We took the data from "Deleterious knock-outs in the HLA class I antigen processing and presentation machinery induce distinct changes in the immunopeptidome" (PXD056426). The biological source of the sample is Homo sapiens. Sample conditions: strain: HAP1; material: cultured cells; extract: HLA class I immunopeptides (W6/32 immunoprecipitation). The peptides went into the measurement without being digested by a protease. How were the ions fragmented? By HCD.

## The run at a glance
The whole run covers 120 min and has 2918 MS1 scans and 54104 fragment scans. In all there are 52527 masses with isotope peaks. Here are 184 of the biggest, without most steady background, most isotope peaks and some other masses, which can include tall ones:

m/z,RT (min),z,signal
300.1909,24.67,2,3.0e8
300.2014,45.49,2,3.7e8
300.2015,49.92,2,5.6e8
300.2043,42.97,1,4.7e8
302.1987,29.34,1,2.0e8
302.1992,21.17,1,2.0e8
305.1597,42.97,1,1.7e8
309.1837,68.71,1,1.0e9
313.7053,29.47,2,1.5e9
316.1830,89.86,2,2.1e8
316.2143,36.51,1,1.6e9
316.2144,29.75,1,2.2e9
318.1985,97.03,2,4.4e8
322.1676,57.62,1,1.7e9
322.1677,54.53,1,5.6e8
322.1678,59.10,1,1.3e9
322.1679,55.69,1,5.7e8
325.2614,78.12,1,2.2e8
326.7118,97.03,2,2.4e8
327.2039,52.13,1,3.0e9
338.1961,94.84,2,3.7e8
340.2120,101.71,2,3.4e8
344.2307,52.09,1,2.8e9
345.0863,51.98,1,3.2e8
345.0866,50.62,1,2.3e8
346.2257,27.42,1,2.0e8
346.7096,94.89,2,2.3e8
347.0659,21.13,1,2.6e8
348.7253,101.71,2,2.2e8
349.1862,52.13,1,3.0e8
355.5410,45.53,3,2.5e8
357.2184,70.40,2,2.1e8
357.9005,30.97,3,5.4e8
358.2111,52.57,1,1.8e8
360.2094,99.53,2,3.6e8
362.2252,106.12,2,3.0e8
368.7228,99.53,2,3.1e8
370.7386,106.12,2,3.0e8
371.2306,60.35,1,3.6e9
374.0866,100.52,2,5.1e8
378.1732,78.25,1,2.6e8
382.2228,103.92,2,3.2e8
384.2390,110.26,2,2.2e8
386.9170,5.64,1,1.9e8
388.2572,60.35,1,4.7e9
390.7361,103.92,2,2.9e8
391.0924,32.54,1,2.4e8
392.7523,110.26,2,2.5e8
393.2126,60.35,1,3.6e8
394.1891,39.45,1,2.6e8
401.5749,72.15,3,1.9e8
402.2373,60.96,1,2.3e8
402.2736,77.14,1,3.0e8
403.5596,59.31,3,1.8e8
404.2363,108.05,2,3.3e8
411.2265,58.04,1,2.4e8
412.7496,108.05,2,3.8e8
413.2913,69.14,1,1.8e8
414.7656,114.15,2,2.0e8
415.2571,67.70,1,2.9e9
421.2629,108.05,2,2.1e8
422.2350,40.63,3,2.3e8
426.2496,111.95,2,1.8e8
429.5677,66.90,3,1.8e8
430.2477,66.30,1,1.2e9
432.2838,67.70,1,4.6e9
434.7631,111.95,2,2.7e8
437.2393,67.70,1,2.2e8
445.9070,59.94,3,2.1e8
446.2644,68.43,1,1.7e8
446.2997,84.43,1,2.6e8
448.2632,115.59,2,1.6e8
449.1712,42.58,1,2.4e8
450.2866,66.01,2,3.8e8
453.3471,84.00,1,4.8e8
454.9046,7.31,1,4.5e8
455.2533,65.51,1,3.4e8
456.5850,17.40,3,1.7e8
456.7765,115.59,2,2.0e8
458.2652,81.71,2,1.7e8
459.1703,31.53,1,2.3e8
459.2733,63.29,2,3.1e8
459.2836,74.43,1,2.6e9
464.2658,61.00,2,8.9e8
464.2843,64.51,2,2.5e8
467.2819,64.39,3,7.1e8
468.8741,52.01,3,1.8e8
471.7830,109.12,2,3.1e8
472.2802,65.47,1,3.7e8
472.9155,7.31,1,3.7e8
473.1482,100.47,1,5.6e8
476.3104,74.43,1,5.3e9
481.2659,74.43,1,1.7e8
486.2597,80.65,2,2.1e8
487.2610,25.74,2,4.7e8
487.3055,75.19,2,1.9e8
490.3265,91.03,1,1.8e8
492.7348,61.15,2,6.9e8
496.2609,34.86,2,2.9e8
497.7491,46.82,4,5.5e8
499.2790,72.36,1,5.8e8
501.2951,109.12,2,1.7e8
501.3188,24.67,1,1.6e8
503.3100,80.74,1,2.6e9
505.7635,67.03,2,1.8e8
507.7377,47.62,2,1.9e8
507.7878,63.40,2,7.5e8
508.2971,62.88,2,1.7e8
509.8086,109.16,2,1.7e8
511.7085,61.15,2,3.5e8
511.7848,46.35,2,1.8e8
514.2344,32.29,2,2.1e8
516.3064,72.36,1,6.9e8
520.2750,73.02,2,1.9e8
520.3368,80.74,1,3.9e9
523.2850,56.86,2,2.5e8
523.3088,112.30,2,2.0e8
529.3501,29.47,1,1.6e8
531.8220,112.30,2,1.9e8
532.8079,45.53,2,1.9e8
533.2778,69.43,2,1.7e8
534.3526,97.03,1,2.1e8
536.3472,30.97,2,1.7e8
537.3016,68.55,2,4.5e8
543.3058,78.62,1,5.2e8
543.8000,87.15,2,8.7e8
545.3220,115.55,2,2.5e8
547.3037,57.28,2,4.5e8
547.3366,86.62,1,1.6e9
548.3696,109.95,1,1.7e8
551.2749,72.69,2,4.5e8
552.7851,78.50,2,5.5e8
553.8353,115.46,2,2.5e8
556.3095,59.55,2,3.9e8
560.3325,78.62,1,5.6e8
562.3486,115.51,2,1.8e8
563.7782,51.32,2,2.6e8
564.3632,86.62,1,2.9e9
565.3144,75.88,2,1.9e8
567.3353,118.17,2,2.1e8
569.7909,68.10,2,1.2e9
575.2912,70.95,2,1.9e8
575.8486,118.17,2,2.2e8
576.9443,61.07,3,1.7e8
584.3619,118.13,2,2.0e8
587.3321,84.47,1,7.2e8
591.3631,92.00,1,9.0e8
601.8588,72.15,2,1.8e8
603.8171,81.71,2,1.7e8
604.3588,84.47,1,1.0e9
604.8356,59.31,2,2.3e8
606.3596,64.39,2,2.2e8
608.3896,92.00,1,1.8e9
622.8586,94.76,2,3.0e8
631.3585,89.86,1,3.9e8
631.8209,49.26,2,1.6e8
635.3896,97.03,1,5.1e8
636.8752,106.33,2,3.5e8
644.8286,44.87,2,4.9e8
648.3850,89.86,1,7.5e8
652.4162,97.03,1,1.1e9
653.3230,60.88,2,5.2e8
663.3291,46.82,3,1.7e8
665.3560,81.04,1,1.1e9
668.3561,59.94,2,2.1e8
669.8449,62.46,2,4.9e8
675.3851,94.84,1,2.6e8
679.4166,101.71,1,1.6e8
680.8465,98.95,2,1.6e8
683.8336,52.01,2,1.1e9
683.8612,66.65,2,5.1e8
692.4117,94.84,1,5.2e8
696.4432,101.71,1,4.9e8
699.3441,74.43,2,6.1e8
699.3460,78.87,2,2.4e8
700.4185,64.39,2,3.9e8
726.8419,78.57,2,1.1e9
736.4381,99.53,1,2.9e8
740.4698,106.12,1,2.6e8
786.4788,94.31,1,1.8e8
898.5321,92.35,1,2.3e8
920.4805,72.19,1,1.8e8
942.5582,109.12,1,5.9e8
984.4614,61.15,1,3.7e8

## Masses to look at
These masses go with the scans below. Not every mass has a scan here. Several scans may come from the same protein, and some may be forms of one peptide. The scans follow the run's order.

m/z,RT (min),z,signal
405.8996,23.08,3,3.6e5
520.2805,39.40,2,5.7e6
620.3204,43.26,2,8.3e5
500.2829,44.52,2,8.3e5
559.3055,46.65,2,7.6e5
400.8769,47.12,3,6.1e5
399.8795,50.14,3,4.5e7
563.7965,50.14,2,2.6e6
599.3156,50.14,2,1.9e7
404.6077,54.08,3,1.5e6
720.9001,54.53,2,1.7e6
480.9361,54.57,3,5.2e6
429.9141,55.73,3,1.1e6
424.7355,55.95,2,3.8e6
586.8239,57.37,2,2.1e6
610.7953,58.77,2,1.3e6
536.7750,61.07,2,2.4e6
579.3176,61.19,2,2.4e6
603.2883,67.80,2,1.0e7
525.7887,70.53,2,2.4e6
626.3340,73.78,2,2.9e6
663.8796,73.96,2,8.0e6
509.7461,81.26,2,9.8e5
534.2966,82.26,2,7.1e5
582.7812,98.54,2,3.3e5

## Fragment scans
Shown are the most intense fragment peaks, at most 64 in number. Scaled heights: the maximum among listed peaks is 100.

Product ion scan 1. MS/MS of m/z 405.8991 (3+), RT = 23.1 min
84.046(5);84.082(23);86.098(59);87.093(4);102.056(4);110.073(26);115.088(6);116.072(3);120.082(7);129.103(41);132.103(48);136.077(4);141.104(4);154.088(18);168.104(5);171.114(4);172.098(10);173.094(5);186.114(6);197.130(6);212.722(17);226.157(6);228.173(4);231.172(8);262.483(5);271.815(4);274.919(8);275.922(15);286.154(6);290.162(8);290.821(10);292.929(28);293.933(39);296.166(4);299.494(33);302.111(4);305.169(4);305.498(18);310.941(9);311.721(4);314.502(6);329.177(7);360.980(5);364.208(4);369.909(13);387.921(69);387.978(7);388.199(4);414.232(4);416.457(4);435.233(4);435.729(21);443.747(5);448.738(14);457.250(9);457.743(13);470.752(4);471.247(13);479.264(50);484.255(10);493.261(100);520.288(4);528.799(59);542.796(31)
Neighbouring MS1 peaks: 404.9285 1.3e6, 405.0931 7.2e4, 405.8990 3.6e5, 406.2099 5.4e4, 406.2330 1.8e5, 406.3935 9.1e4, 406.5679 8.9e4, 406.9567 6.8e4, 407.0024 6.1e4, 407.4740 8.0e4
Potential peptides:
1. REHRPHTAVL: 0.80
2. something unlisted: 0.20
Protein: Tripartite motif-containing protein 26 (TRIM26, Q12899), if the peptide is right
Matched peaks: b8++ at 493.26, imm L/I at 86.10, y1 at 132.10, b9++ at 542.80, imm H at 110.07, b7-H2O++ at 448.74, b7++ at 457.74, b8-H2O++ at 484.26, b4++ at 290.16, y2 at 231.17, b2 at 286.15, imm E-H2O at 84.05, imm E at 102.06

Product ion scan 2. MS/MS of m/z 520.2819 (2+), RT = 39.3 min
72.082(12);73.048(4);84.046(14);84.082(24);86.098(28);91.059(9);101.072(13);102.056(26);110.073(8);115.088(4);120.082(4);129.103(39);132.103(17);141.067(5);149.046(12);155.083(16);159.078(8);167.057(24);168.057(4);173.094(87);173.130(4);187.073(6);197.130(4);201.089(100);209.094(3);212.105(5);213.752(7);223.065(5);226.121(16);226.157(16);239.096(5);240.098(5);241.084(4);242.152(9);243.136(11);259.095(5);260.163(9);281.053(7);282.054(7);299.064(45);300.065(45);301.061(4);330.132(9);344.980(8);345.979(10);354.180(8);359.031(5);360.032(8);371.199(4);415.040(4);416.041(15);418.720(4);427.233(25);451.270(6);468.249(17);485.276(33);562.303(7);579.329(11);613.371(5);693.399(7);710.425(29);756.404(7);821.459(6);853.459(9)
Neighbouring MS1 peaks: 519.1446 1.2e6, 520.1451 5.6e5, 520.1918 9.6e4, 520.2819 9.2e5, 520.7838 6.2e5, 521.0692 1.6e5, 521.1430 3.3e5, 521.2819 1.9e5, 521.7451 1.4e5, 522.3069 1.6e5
Potential peptides:
1. AEEPKPQQL: 0.99
Protein: Histone-lysine N-methyltransferase SETD1A (SETD1A, O15047)
Matched peaks: b2 at 201.09, a2 at 173.09, y4 at 485.28, y6 at 710.43, imm L/I at 86.10, imm E at 102.06, imm K-NH3 at 84.08, y1 at 132.10, y4-NH3 at 468.25, imm E-H2O at 84.05, imm Q at 101.07, int. PKPQQ at 579.33, y2-NH3 at 243.14, b3 at 330.13, y2-H2O at 242.15, y2 at 260.16, int. PQQ at 354.18, y6-NH3 at 693.40, int. PKPQ at 451.27, y7-H2O at 821.46, y5 at 613.37, y3-NH3 at 371.20

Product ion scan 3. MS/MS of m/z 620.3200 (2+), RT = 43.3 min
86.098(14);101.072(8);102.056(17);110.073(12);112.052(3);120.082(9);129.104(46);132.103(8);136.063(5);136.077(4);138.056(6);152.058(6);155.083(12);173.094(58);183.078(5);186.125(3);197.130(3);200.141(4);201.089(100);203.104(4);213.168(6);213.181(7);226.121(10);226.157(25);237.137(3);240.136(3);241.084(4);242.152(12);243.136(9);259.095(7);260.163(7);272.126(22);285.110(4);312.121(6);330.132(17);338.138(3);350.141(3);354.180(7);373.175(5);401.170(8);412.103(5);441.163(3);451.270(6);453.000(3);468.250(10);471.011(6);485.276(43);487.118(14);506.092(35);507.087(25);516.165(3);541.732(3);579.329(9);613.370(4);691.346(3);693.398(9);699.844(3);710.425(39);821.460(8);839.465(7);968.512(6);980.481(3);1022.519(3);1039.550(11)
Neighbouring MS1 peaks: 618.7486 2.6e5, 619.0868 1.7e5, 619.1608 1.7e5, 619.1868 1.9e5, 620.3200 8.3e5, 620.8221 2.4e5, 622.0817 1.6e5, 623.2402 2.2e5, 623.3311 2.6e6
Relative to scan 2, the neutral mass is about 200.08 Da heavier. Recurring here: that scan's b2, y1, y2, y4, y5 and y6.
Potential peptides:
1. AEAEEPKPQQL: 0.99
Protein: Histone-lysine N-methyltransferase SETD1A (SETD1A, O15047)
Matched peaks: b2 at 201.09, a2 at 173.09, y4 at 485.28, y6 at 710.43, int. PK at 226.16, b3 at 272.13, int. EAE at 330.13, imm E at 102.06, imm L/I at 86.10, y2-H2O at 242.15, y9 at 1039.55, y4-NH3 at 468.25, int. PQ at 226.12, int. PKPQQ at 579.33, y2-NH3 at 243.14, y6-NH3 at 693.40, y7-H2O at 821.46, b4 at 401.17, y1 at 132.10, imm Q at 101.07, y7 at 839.47, y2 at 260.16, int. PQQ at 354.18, int. EE at 259.10, int. EAE-H2O at 312.12, y8 at 968.51, int. PKPQ at 451.27, a4 at 373.18, b2-H2O at 183.08, y5 at 613.37, int. EE-H2O at 241.08, y9-NH3 at 1022.52, b9 at 980.48

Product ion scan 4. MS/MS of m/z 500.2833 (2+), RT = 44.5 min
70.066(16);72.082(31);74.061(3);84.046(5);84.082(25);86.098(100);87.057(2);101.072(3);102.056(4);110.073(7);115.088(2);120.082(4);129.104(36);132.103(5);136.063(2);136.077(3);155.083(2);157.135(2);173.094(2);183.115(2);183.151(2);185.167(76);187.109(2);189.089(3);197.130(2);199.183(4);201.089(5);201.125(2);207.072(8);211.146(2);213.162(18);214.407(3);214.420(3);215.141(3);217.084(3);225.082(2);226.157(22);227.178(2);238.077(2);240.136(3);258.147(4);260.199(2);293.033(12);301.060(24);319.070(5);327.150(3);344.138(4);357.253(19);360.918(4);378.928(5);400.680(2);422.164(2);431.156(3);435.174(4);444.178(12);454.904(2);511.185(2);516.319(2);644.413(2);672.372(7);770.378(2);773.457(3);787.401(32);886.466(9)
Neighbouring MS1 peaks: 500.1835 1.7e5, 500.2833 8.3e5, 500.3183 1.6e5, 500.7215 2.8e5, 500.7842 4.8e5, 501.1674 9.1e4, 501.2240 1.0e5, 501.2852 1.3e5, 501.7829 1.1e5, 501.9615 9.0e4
Potential peptides:
1. LVDSNNPKI: 0.99
Protein: DNA-directed RNA polymerase II subunit RPB1 (POLR2A, P24928)
Matched peaks: imm L/I at 86.10, a2 at 185.17, y7 at 787.40, imm V at 72.08, imm K-NH3 at 84.08, int. PK at 226.16, y3 at 357.25, b2 at 213.16, imm P at 70.07, y8 at 886.47, y6 at 672.37, y1 at 132.10, int. DSNN at 431.16, y2 at 260.20, y7-NH3 at 770.38, imm N at 87.06

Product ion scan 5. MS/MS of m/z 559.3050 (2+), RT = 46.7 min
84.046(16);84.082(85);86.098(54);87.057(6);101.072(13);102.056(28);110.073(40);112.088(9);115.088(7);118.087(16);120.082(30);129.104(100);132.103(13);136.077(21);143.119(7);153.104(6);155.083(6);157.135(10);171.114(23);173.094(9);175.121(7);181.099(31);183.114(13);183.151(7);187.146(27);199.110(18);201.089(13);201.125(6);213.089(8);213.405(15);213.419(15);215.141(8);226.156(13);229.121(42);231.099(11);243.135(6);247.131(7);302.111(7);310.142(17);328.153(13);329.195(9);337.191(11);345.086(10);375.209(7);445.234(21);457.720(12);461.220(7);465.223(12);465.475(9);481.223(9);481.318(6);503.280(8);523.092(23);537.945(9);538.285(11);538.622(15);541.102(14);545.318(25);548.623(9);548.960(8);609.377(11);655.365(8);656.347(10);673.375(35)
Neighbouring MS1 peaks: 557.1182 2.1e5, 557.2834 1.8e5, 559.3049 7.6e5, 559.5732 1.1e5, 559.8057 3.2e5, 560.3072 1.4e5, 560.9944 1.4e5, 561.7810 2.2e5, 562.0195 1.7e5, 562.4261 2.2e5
Potential peptides:
1. KM[Oxidation]VAVQPTEV: 0.99
Protein: Proline and serine-rich protein 1 (PROSER1, Q86XN7)
Matched peaks: imm K-NH3 at 84.08, y2-H2O at 229.12, b6 at 673.38, imm E at 102.06, b5 at 545.32, y4 at 445.23, imm E-H2O at 84.05, y1 at 118.09, imm Q at 101.07, b6++ at 337.19, b6-CH4SO at 609.38, b6-NH3 at 656.35, b6-H2O at 655.37, y2 at 247.13, b3 at 375.21, b5-CH4SO at 481.32

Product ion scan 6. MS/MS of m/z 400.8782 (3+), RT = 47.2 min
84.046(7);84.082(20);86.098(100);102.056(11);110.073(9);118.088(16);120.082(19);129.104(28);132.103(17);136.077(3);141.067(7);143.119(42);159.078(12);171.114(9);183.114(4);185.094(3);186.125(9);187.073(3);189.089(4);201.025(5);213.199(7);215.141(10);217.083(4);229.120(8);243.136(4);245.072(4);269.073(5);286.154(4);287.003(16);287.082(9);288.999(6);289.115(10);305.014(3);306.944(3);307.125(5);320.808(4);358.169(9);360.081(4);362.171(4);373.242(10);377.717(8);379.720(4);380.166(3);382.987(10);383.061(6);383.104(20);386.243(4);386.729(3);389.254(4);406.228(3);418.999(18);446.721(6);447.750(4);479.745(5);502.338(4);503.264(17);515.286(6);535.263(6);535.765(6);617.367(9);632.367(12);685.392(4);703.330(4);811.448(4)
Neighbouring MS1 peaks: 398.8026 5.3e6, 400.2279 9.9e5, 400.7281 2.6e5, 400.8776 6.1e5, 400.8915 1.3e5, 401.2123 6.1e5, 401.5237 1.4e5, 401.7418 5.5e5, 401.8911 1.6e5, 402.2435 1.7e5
Potential peptides:
1. LEM[Oxidation]GHDITRL: 0.99
Protein: DNA-directed RNA polymerase II subunit RPB1 (POLR2A, P24928)
Matched peaks: imm L/I at 86.10, y1 at 132.10, imm E at 102.06, a2 at 215.14, y5 at 617.37, imm H at 110.07, y3-H2O++ at 186.13, y6++ at 377.72, imm E-H2O at 84.05, b9++ isotope at 535.77, b9++ at 535.26, y8++ at 479.75, y8-CH4SO++ at 447.75, b2 at 243.14, y4 at 502.34, y7 at 811.45, y3 at 389.25, y7++ at 406.23

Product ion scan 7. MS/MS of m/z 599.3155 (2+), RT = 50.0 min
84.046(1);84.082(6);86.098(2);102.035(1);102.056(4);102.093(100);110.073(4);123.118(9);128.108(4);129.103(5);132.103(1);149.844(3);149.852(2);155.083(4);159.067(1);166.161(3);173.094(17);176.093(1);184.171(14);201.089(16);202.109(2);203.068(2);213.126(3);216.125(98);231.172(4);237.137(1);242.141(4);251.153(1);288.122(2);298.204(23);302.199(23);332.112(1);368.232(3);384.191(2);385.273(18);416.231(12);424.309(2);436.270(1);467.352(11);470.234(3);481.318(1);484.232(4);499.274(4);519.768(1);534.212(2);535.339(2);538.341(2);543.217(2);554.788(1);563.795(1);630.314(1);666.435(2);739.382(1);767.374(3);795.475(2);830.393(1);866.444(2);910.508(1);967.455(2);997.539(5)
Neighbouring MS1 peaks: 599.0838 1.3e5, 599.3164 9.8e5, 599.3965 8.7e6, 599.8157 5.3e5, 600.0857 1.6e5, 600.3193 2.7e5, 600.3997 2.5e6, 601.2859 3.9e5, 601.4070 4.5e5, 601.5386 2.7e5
Potential peptides:
1. AESDEGKLHVL: 0.99
Protein: Nuclear cap-binding protein subunit 1 (NCBP1, Q09161)
Matched peaks: a2 at 173.09, b2 at 201.09, imm K-NH3 at 84.08, y9 at 997.54, imm H at 110.07, b9++ at 484.23, y9++ at 499.27, imm E at 102.06, y2 at 231.17, y3 at 368.23, y6 at 666.44, imm L/I at 86.10, b9 at 967.46, y7 at 795.48, b3 at 288.12, y8 at 910.51, y4 at 481.32, y10-H2O++ at 554.79, imm E-H2O at 84.05, b8 at 830.39, y10++ at 563.80, y1 at 132.10

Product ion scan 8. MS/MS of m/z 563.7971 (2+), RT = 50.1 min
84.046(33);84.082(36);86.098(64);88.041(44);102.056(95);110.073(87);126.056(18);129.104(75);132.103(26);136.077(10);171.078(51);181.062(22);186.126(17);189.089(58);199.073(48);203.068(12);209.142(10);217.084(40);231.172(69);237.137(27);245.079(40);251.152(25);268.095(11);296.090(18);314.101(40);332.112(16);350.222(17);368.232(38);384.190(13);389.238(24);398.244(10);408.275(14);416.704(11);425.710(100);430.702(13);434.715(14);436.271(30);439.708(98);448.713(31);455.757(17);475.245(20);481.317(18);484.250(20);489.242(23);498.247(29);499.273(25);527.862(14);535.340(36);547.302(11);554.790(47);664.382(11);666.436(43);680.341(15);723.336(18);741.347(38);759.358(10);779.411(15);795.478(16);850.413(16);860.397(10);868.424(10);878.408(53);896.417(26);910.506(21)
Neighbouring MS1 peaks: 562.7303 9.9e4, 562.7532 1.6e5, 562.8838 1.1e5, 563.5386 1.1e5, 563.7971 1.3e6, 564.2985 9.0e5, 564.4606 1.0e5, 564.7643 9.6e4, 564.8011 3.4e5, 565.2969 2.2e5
Against scan 7, this peptide measures about 71.04 Da lighter. Recurring here: that scan's y1, y2, y3, y4, y6, y7, y8 and y9++. Moved by the same mass, divided by the ion's charge: scan 7's b3 to 217.08 (b2 here), b8 to 759.36 (b7 here), b9 to 896.42 (b8 here), b9++ to 448.71 (b8++ here).
Potential peptides:
1. ESDEGKLHVL: 0.99
Protein: Nuclear cap-binding protein subunit 1 (NCBP1, Q09161)
Matched peaks: b8-H2O++ at 439.71, a1 at 102.06, imm H at 110.07, y2 at 231.17, imm L/I at 86.10, a2 at 189.09, b8-H2O at 878.41, b2-H2O at 199.07, p-H2O++ at 554.79, imm D at 88.04, y6 at 666.44, b2 at 217.08, b3-H2O at 314.10, int. DE at 245.08, y3 at 368.23, b7-H2O at 741.35, imm K-NH3 at 84.08, imm E-H2O at 84.05, b8++ at 448.71, int. GKLH at 436.27, b9++ at 498.25, int. HV at 237.14, y1 at 132.10, b8 at 896.42, y9++ at 499.27, int. LH at 251.15, y7-H2O++ at 389.24, b9-H2O++ at 489.24, y8 at 910.51, y4 at 481.32, int. GK at 186.13, y3-H2O at 350.22, y8++ at 455.76, y7 at 795.48, b3 at 332.11, int. SD at 203.07, y7++ at 398.24, b7 at 759.36, int. HV-CO at 209.14, a8 at 868.42

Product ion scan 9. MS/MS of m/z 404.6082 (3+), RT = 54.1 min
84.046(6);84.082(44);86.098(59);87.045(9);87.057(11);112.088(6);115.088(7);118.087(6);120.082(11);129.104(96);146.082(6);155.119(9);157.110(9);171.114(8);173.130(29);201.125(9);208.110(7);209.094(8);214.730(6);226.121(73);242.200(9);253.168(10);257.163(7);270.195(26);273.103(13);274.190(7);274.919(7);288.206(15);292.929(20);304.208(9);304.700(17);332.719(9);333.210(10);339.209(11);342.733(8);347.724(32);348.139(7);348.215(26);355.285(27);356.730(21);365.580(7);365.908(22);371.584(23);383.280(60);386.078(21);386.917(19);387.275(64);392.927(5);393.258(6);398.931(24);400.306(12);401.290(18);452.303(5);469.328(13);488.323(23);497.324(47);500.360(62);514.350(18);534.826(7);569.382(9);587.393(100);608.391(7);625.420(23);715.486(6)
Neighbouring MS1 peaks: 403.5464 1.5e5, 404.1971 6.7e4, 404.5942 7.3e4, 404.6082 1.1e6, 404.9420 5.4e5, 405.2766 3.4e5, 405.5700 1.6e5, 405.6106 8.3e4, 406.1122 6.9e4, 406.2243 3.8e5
Potential peptides:
1. RLLNKSIIRV: 0.99
Protein: DNA replication licensing factor MCM6 (MCM6, Q14566)
Matched peaks: y5 at 587.39, y3 at 387.28, y4 at 500.36, b3 at 383.28, imm L/I at 86.10, b4 at 497.32, imm K-NH3 at 84.08, b6-H2O++ at 347.72, int. SI-CO at 173.13, a3 at 355.29, b2 at 270.20, b6-NH3++ at 348.22, p-NH3+++ at 398.93, b5 at 625.42, b6++ at 356.73, b5-NH3++ at 304.70, a4 at 469.33, imm N at 87.06, b2-NH3 at 253.17, int. SI at 201.13, y5-H2O at 569.38, a2 at 242.20, b5-H2O++ at 304.21, y2 at 274.19, y2-NH3 at 257.16, b5-NH3 at 608.39, imm R-NH3 at 112.09, y6 at 715.49, y1 at 118.09

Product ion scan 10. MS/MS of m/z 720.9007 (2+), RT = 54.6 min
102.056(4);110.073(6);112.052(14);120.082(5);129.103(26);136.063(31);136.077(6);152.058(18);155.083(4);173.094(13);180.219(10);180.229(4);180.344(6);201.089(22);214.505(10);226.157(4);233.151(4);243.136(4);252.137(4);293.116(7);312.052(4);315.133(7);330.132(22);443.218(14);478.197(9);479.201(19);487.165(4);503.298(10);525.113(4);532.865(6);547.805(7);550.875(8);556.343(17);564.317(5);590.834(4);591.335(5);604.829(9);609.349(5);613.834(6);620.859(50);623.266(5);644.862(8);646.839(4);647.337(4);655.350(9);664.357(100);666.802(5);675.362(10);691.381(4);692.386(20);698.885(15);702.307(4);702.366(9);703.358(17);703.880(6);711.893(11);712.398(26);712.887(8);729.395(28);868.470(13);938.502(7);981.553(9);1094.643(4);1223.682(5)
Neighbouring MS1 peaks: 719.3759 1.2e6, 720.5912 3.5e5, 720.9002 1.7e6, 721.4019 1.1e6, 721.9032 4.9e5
Potential peptides:
1. AEELIRPERNTL: 0.99
Protein: DNA replication licensing factor MCM6 (MCM6, Q14566)
Matched peaks: y10++ at 620.86, y6 at 729.40, b6 at 712.40, b2 at 201.09, b3 at 330.13, y9++ at 556.34, b4 at 443.22, y7-NH3 at 868.47, a2 at 173.09, p-H2O++ at 711.89, y4 at 503.30, b11++ at 655.35, y8-NH3 at 981.55, b10++ at 604.83, b8 at 938.50, b9++ at 547.81, y10-NH3 at 1223.68, y9-NH3 at 1094.64, y2 at 233.15, imm E at 102.06, b11-NH3++ isotope at 647.34, b11-NH3++ at 646.84

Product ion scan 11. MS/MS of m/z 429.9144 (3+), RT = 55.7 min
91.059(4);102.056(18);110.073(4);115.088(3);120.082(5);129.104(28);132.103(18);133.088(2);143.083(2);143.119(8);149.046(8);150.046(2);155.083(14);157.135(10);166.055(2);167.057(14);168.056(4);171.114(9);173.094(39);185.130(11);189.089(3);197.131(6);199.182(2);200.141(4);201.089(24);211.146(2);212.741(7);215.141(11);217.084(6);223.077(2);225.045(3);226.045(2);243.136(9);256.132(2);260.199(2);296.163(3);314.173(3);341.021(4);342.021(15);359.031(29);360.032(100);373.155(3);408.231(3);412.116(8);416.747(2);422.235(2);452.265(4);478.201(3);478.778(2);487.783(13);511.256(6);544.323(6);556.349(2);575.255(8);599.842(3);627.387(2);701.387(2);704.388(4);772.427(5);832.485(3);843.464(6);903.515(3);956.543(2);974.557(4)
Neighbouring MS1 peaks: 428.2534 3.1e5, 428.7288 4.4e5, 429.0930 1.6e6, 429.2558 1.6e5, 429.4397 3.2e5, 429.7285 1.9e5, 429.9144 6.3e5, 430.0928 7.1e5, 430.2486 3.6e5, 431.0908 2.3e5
Potential peptides:
1. AEIAAKDKLSEL: 0.99
Protein: Transmembrane emp24 domain-containing protein 9 (TMED9, Q9BVK6)
Matched peaks: a2 at 173.09, b2 at 201.09, y1 at 132.10, imm E at 102.06, y9++ at 487.78, y2-H2O at 243.14, y10++ at 544.32, y8++ at 452.27, y9 at 974.56, y6 at 704.39, y8 at 903.52, y7-NH3++ at 408.23, b3 at 314.17, y7 at 832.49, y11-H2O++ at 599.84, b3-H2O at 296.16, y7++ at 416.75, y9-H2O++ at 478.78, y9-H2O at 956.54

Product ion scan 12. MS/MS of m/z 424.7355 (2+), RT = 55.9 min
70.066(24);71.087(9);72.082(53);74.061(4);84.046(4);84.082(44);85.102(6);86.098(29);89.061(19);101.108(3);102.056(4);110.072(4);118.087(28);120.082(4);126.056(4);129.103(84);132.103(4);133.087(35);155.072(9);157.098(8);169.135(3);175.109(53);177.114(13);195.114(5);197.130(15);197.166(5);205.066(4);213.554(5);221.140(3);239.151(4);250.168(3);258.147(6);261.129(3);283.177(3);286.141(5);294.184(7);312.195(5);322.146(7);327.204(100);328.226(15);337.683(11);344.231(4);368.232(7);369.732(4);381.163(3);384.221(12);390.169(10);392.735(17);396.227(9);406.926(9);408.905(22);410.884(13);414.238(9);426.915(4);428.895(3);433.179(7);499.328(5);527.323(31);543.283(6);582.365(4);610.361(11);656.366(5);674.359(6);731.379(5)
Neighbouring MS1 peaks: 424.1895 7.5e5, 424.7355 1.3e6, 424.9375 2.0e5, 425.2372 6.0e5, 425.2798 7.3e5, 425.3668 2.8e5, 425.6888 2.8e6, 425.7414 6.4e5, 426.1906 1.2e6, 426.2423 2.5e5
Potential peptides:
1. KLGDIM[Oxidation]GV: 0.99
Protein: Pre-mRNA-splicing factor ATP-dependent RNA helicase PRP16 (DHX38, Q92620)
Matched peaks: y2 at 175.11, imm V at 72.08, imm K-NH3 at 84.08, b5 at 527.32, imm L/I at 86.10, y1 at 118.09, p-CH4SO++ at 392.74, b6-CH4SO at 610.36, b6++ at 337.68, b4-H2O at 396.23, b4 at 414.24, y2-H2O at 157.10, y3 at 322.15, int. GDIM[Oxidation] at 433.18, y6-CH4SO at 543.28, b6 at 674.36, y3-CH4SO at 258.15, int. LGD at 286.14, b7 at 731.38, y7-CH4SO at 656.37, a5 at 499.33, a1 at 101.11

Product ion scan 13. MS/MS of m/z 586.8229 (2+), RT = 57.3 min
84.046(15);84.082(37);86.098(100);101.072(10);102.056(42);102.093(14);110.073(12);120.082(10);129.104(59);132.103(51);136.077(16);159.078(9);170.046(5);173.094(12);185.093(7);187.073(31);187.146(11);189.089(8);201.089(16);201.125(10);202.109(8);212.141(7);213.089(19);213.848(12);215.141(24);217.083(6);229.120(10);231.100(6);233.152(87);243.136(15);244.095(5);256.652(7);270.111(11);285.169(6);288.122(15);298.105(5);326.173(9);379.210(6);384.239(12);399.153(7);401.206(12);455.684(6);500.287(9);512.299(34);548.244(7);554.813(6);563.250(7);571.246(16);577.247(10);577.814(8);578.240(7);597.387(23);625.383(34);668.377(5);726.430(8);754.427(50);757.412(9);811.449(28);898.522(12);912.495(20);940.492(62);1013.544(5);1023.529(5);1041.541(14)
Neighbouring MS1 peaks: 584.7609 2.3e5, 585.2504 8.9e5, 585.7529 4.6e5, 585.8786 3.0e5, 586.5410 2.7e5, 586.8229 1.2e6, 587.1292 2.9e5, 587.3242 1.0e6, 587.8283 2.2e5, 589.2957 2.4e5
Potential peptides:
1. RQVQIEGETL: 0.99
Protein: Ras-like protein family member 11B (RASL11B, Q9BPW5)
Matched peaks: imm L/I at 86.10, y2 at 233.15, b8 at 940.49, y1 at 132.10, b6 at 754.43, imm E at 102.06, b4 at 512.30, b5 at 625.38, int. EG at 187.07, b7 at 811.45, y2-H2O at 215.14, a5 at 597.39, a8 at 912.50, int. ET-H2O at 213.09, imm E-H2O at 84.05, int. GET at 288.12, int. IE at 243.14, b9 at 1041.54, b3 at 384.24, y4-H2O at 401.21, int. GET-H2O at 270.11, imm Q at 101.07, int. EG-CO at 159.08, a6 at 726.43, p-H2O++ at 577.81, b2 at 285.17, int. ET at 231.10, a9 at 1013.54, b9-H2O at 1023.53

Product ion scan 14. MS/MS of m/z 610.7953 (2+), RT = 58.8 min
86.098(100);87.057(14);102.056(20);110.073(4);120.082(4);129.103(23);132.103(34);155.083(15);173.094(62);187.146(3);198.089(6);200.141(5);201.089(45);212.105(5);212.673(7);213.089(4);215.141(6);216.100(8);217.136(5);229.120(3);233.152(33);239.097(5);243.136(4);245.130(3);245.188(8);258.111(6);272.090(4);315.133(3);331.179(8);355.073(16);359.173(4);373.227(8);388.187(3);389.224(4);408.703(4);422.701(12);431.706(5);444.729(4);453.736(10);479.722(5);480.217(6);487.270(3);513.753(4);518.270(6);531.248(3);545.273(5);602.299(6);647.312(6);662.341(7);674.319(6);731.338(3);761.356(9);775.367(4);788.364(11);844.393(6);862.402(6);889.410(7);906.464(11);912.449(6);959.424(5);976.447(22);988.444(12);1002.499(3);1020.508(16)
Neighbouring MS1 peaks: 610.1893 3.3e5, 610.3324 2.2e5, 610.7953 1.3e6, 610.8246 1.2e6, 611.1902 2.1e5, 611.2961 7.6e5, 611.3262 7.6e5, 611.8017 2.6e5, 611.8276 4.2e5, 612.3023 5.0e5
Potential peptides:
1. AEGGPFKDGETL: 0.90
Protein: Chromodomain-helicase-DNA-binding protein 7 (CHD7, Q9P2D1)
Matched peaks: imm L/I at 86.10, a2 at 173.09, b2 at 201.09, y1 at 132.10, y2 at 233.15, imm E at 102.06, y10 at 1020.51, int. GP at 155.08, b10 at 988.44, y8 at 906.46, y8++ at 453.74, int. PFK at 373.23, y6 at 662.34, b3 at 258.11, y2-H2O at 215.14, int. PFKDGE at 674.32, int. PF-CO at 217.14, int. PFKDG at 545.27, int. GGP at 212.11, imm F at 120.08, y8-H2O++ at 444.73, int. GGPF at 359.17, y10-H2O at 1002.50, int. PF at 245.13, b4 at 315.13

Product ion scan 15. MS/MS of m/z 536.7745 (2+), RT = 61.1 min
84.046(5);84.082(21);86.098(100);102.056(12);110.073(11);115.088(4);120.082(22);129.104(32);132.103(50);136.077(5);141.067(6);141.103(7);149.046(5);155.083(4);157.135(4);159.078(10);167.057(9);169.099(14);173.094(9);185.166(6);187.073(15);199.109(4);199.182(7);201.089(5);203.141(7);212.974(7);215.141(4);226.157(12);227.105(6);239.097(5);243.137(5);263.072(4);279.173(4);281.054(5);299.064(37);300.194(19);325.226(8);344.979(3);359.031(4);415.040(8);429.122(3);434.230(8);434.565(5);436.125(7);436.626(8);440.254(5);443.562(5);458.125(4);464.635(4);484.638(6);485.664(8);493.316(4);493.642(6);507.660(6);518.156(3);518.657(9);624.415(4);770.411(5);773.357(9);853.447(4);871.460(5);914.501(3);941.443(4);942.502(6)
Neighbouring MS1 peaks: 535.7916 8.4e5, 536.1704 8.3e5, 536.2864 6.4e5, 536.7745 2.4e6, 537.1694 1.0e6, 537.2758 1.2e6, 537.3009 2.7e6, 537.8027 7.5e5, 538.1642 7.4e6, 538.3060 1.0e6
Potential peptides:
1. GEM[Oxidation]DPKVPAI: 0.99
Protein: CREB-regulated transcription coactivator 2 (CRTC2, Q53ET0)
Matched peaks: imm L/I at 86.10, y1 at 132.10, imm K-NH3 at 84.08, y3 at 300.19, b2 at 187.07, imm E at 102.06, a2 at 159.08, b7 at 773.36, int. PKV at 325.23, y2 at 203.14, imm E-H2O at 84.05, int. DPKV at 440.25, y6 at 624.42, b9 at 941.44, int. PKVPA at 493.32

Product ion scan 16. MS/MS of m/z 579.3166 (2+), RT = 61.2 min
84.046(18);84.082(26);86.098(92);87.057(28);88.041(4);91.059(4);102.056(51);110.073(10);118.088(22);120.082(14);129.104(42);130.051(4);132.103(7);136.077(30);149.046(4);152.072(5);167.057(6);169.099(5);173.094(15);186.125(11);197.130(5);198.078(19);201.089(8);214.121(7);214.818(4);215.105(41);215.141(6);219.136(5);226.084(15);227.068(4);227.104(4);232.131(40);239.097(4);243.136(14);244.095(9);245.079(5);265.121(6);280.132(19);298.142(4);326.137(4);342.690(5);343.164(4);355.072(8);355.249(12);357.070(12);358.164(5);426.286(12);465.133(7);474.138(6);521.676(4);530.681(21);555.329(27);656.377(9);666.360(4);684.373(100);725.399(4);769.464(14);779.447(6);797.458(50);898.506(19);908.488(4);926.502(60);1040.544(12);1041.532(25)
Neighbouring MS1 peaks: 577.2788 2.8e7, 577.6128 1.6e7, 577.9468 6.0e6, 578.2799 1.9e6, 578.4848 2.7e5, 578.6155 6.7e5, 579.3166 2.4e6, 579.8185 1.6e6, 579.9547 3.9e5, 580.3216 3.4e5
Potential peptides:
1. RVVAEELENV: 0.99
Protein: F-box only protein 22 (FBXO22, Q8NEZ5)
Matched peaks: b6 at 684.37, imm L/I at 86.10, b8 at 926.50, imm E at 102.06, b7 at 797.46, y2-NH3 at 215.11, y2 at 232.13, imm N at 87.06, b5 at 555.33, y1 at 118.09, a8 at 898.51, imm E-H2O at 84.05, int. EN-H2O at 226.08, int. AE-CO at 173.09, int. EL at 243.14, a7 at 769.46, b3 at 355.25, b4 at 426.29, b9 at 1040.54, a6 at 656.38, int. EN at 244.10, int. AE at 201.09, y2-H2O at 214.12, b7-H2O at 779.45, int. EL-CO at 215.14, b6++ at 342.69, y3-H2O at 343.16, b8-H2O at 908.49, b6-H2O at 666.36

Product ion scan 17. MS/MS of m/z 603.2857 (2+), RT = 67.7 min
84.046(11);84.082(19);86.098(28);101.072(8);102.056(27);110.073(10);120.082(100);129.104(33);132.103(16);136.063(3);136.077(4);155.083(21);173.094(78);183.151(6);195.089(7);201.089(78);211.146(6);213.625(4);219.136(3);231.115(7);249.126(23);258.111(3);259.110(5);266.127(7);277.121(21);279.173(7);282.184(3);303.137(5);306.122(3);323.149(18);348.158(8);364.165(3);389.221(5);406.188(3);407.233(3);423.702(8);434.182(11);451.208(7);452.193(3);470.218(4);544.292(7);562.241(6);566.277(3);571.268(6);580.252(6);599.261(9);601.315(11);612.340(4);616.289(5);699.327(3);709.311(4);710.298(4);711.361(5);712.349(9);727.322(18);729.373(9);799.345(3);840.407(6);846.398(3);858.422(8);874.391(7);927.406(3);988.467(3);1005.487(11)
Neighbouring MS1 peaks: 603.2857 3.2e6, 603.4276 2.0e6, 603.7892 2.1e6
Potential peptides:
1. AEFEQGHQFL: 0.90
Protein: Tripartite motif-containing protein 26 (TRIM26, Q12899)
Matched peaks: imm F at 120.08, b2 at 201.09, a2 at 173.09, imm L/I at 86.10, imm E at 102.06, int. EF-CO at 249.13, int. EF at 277.12, int. QGH at 323.15, y1 at 132.10, imm E-H2O at 84.05, y8 at 1005.49, y5 at 601.32, imm H at 110.07, y6-NH3 at 712.35, y6 at 729.37, imm Q at 101.07, y7 at 858.42, b3 at 348.16, int. GH at 195.09, int. HQ at 266.13, int. QGHQ at 451.21, y4 at 544.29, y2 at 279.17, y7-H2O at 840.41, int. EF-H2O at 259.11, y3-H2O at 389.22, int. GHQF at 470.22, b8 at 927.41, y8-NH3 at 988.47, int. EQ at 258.11, b7 at 799.35, int. EQGH at 452.19, y3 at 407.23

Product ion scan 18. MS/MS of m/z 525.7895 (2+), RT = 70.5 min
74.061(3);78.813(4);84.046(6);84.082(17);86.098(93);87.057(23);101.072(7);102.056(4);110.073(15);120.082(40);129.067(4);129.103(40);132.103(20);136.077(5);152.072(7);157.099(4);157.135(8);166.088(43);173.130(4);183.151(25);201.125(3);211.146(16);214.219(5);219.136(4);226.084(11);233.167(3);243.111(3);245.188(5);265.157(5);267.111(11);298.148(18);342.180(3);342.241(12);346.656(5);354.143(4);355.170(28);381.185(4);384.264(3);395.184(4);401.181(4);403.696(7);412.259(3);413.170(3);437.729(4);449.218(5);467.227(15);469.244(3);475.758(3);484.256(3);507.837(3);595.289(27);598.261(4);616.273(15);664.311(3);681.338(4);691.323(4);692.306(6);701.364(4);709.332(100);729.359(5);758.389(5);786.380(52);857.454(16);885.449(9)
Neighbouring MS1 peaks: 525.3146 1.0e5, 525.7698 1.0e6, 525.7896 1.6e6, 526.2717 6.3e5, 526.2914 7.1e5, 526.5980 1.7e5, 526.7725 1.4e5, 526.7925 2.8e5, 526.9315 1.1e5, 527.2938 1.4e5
Potential peptides:
1. HESLQNPLL: 0.99
Protein: Zinc finger protein 106 (ZNF106, Q9H2Y7)
Matched peaks: b6 at 709.33, imm L/I at 86.10, b6++ at 355.17, b5 at 595.29, int. PL-CO at 183.15, imm N at 87.06, y1 at 132.10, b5++ at 298.15, int. PL at 211.15, b4 at 467.23, imm H at 110.07, y3 at 342.24, b2 at 267.11, imm Q at 101.07, b7++ at 403.70, imm E-H2O at 84.05, b6-NH3 at 692.31, b4-H2O at 449.22, y2 at 245.19, b6-NH3++ at 346.66, a6 at 681.34, imm E at 102.06, int. SL-CO at 173.13, b7-NH3++ at 395.18, b6-H2O at 691.32, b3 at 354.14, int. QN at 243.11, int. SL at 201.13

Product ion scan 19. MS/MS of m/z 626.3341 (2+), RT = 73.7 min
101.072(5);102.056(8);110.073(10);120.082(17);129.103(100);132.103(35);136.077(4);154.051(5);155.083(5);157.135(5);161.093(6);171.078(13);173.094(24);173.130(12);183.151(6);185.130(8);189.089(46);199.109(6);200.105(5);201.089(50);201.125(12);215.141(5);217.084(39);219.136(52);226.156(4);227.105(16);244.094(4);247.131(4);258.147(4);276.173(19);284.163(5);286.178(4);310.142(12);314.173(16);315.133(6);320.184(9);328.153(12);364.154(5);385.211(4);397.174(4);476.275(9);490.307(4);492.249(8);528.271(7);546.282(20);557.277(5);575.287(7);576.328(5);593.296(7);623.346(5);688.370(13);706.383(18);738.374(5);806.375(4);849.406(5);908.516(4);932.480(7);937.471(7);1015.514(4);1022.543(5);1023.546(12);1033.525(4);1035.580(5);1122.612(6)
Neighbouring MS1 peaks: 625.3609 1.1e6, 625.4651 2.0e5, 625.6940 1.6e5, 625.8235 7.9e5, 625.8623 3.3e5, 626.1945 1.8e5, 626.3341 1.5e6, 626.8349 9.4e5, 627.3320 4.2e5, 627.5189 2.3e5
Potential peptides:
1. SEFKTLPETSL: 0.99
Protein: Hyccin (HYCC1, Q9BYI3)
Matched peaks: y2 at 219.14, a2 at 189.09, b2 at 217.08, y1 at 132.10, y5 at 546.28, int. FK at 276.17, b6 at 706.38, imm F at 120.08, int. PE at 227.11, b6-H2O at 688.37, y2-H2O at 201.13, int. PET at 328.15, int. PET-H2O at 310.14, y3 at 320.18, imm E at 102.06, b4 at 492.25, b8 at 932.48, y5-H2O at 528.27, b5 at 593.30, b5-H2O at 575.29, int. PE-CO at 199.11, y9 at 1035.58, b3 at 364.15, int. TL at 215.14, b9-H2O at 1015.51, int. FKTL at 490.31, b9 at 1033.53

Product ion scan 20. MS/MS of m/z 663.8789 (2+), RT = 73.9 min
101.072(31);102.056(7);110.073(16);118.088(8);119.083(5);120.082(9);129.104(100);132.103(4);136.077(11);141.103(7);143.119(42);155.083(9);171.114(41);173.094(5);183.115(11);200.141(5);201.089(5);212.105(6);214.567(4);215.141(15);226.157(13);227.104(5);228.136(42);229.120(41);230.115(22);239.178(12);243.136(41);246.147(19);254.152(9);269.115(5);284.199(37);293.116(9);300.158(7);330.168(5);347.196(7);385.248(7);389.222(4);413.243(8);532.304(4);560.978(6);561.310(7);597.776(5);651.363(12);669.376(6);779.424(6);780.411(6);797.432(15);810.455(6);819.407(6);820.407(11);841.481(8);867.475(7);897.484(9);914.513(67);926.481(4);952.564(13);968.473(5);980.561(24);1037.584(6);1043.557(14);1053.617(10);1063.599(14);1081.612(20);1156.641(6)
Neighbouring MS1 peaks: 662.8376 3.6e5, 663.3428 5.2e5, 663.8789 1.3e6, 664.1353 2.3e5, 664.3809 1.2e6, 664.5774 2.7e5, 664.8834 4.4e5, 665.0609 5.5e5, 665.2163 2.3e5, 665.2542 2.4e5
Potential peptides:
1. GLLEPRSGGLTQV: 0.99
Protein: Chordin (CHRD, Q9H2X0)
Matched peaks: y9 at 914.51, a2 at 143.12, y2-H2O at 228.14, int. LE at 243.14, b2 at 171.11, y2-NH3 at 229.12, b3 at 284.20, imm Q at 101.07, b10 at 980.56, int. TQ at 230.12, b11 at 1081.61, y2 at 246.15, int. LT at 215.14, y10 at 1043.56, b11-H2O at 1063.60, a10 at 952.56, a11 at 1053.62, y9-NH3 at 897.48, y1 at 118.09, b4 at 413.24, y3 at 347.20, b9 at 867.48, a4 at 385.25, imm E at 102.06, int. TQ-H2O at 212.11, b8 at 810.46, y11 at 1156.64, y3-NH3 at 330.17, int. EP at 227.10, b11-H2O++ at 532.30

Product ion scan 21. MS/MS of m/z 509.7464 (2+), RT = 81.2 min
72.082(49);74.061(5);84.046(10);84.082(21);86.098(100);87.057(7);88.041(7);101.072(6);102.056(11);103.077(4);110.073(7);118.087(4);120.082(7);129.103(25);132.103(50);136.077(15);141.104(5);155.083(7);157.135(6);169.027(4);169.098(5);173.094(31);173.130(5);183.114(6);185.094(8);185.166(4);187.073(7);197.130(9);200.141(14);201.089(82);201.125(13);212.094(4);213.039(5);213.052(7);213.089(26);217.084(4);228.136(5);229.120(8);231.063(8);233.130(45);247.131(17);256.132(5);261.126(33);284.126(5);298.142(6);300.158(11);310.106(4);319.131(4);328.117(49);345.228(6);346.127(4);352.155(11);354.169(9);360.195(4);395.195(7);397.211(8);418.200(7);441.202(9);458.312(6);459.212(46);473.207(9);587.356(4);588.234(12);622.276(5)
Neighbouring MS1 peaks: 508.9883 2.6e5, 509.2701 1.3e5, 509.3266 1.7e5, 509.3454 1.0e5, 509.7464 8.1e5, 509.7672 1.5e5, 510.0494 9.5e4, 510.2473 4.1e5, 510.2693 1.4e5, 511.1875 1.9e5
Potential peptides:
1. AEVPYPDDL: 0.99
Protein: Superkiller complex protein 2 (SKIC2, Q15477)
Matched peaks: imm L/I at 86.10, b2 at 201.09, y1 at 132.10, int. PDD at 328.12, imm V at 72.08, y4 at 459.21, int. PY-CO at 233.13, int. PY at 261.13, a2 at 173.09, int. PD at 213.09, y2 at 247.13, imm Y at 136.08, int. PYPDD at 588.23, b3 at 300.16, imm E at 102.06, imm E-H2O at 84.05, int. PYPD at 473.21, y4-H2O at 441.20, int. VP at 197.13, y2-H2O at 229.12, int. DD at 231.06, b4 at 397.21, int. PD-CO at 185.09, imm D at 88.04, y5 at 622.28, int. VPY at 360.20

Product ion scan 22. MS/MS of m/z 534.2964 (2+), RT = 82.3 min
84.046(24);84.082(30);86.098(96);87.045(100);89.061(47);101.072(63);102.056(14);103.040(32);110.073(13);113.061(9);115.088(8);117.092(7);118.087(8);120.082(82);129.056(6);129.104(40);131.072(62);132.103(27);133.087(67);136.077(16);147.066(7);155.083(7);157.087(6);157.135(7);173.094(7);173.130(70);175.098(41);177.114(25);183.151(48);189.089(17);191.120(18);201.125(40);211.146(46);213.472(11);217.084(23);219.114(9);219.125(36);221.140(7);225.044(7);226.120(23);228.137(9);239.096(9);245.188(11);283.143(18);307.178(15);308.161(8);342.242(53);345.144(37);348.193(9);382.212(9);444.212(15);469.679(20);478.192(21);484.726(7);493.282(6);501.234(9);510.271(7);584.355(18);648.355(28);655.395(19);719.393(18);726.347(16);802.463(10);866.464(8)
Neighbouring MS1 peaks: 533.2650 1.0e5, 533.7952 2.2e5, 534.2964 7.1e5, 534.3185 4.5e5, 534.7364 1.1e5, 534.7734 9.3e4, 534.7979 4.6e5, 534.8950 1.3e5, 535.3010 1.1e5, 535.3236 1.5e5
Potential peptides:
1. SEQVGPQPLL: 0.99
Protein: Guanine nucleotide exchange protein SMCR8 (SMCR8, Q8TEV9)
Matched peaks: imm L/I at 86.10, imm Q at 101.07, y3 at 342.24, b3 at 345.14, y1 at 132.10, imm E-H2O at 84.05, b2 at 217.08, a2 at 189.09, b7 at 726.35, b4 at 444.21, imm E at 102.06, y2 at 245.19, b5 at 501.23

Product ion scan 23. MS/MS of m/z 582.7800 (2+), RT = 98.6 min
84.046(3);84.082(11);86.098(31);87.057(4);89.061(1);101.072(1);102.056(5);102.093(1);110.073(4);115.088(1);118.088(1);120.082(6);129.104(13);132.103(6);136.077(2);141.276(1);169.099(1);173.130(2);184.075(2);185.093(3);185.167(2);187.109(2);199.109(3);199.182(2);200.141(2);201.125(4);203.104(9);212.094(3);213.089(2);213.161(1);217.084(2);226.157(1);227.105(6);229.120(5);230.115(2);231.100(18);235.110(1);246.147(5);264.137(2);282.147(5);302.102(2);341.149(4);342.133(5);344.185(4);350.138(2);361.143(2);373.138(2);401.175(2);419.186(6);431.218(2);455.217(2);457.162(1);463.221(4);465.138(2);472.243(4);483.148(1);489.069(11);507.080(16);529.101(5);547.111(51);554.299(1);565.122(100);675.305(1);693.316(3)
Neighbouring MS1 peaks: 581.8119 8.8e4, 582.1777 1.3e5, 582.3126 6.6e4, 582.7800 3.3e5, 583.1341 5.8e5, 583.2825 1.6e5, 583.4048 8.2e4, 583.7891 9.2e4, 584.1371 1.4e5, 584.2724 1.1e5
Potential peptides:
1. TEISFDPENL: 0.99
Protein: Drebrin-like protein (DBNL, Q9UJU6)
Matched peaks: imm L/I at 86.10, b2 at 231.10, a2 at 203.10, y1 at 132.10, imm F at 120.08, y2-NH3 at 229.12, int. DPE at 342.13, y2 at 246.15, imm E at 102.06, imm N at 87.06, b3 at 344.19, y4 at 472.24, int. PEN at 341.15, int. ISFD at 463.22, imm E-H2O at 84.05, b6 at 693.32, b2-H2O at 213.09, b4 at 431.22, y4-NH3 at 455.22, int. SFD at 350.14, b6-H2O at 675.31

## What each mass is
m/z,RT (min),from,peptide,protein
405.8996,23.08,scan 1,REHRPHTAVL (uncertain),"TRIM26, if the peptide is right"
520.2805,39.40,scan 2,AEEPKPQQL,SETD1A
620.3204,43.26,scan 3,AEAEEPKPQQL,SETD1A
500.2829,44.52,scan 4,LVDSNNPKI,POLR2A
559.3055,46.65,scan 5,KM[Oxidation]VAVQPTEV,PROSER1
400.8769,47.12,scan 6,LEM[Oxidation]GHDITRL,POLR2A
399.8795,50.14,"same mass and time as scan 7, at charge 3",AESDEGKLHVL,NCBP1
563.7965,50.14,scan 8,ESDEGKLHVL,NCBP1
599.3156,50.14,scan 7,AESDEGKLHVL,NCBP1
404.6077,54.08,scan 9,RLLNKSIIRV,MCM6
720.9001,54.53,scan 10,AEELIRPERNTL,MCM6
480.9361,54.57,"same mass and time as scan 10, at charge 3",AEELIRPERNTL,MCM6
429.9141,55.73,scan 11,AEIAAKDKLSEL,TMED9
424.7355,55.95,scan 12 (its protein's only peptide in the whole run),KLGDIM[Oxidation]GV,DHX38 (rests on one peptide)
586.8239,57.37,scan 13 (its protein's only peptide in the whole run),RQVQIEGETL,RASL11B (rests on one peptide)
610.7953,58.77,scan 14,AEGGPFKDGETL,CHD7
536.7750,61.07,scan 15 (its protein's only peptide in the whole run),GEM[Oxidation]DPKVPAI,CRTC2 (rests on one peptide)
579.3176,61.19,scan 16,RVVAEELENV,FBXO22
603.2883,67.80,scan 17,AEFEQGHQFL,TRIM26
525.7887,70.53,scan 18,HESLQNPLL,ZNF106
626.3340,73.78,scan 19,SEFKTLPETSL,HYCC1
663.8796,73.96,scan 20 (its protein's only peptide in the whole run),GLLEPRSGGLTQV,CHRD (rests on one peptide)
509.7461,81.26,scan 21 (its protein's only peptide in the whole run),AEVPYPDDL,SKIC2 (rests on one peptide)
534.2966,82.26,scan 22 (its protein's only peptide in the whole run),SEQVGPQPLL,SMCR8 (rests on one peptide)
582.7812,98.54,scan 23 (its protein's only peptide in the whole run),TEISFDPENL,DBNL (rests on one peptide)

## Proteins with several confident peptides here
- Scans 2 and 3: 2 peptides of Histone-lysine N-methyltransferase SETD1A (SETD1A, O15047). These scans cover residues 1344-1354 of its 1707 residues.
- Scans 4 and 6: 2 peptides of DNA-directed RNA polymerase II subunit RPB1 (POLR2A, P24928). These scans cover residues 118-126 and 658-667 of its 1970 residues.
- Scans 7 and 8: 2 peptides of Nuclear cap-binding protein subunit 1 (NCBP1, Q09161). These scans cover residues 577-587 of its 790 residues.
- Scans 9 and 10: 2 peptides of DNA replication licensing factor MCM6 (MCM6, Q14566). These scans cover residues 50-61 and 650-659 of its 821 residues.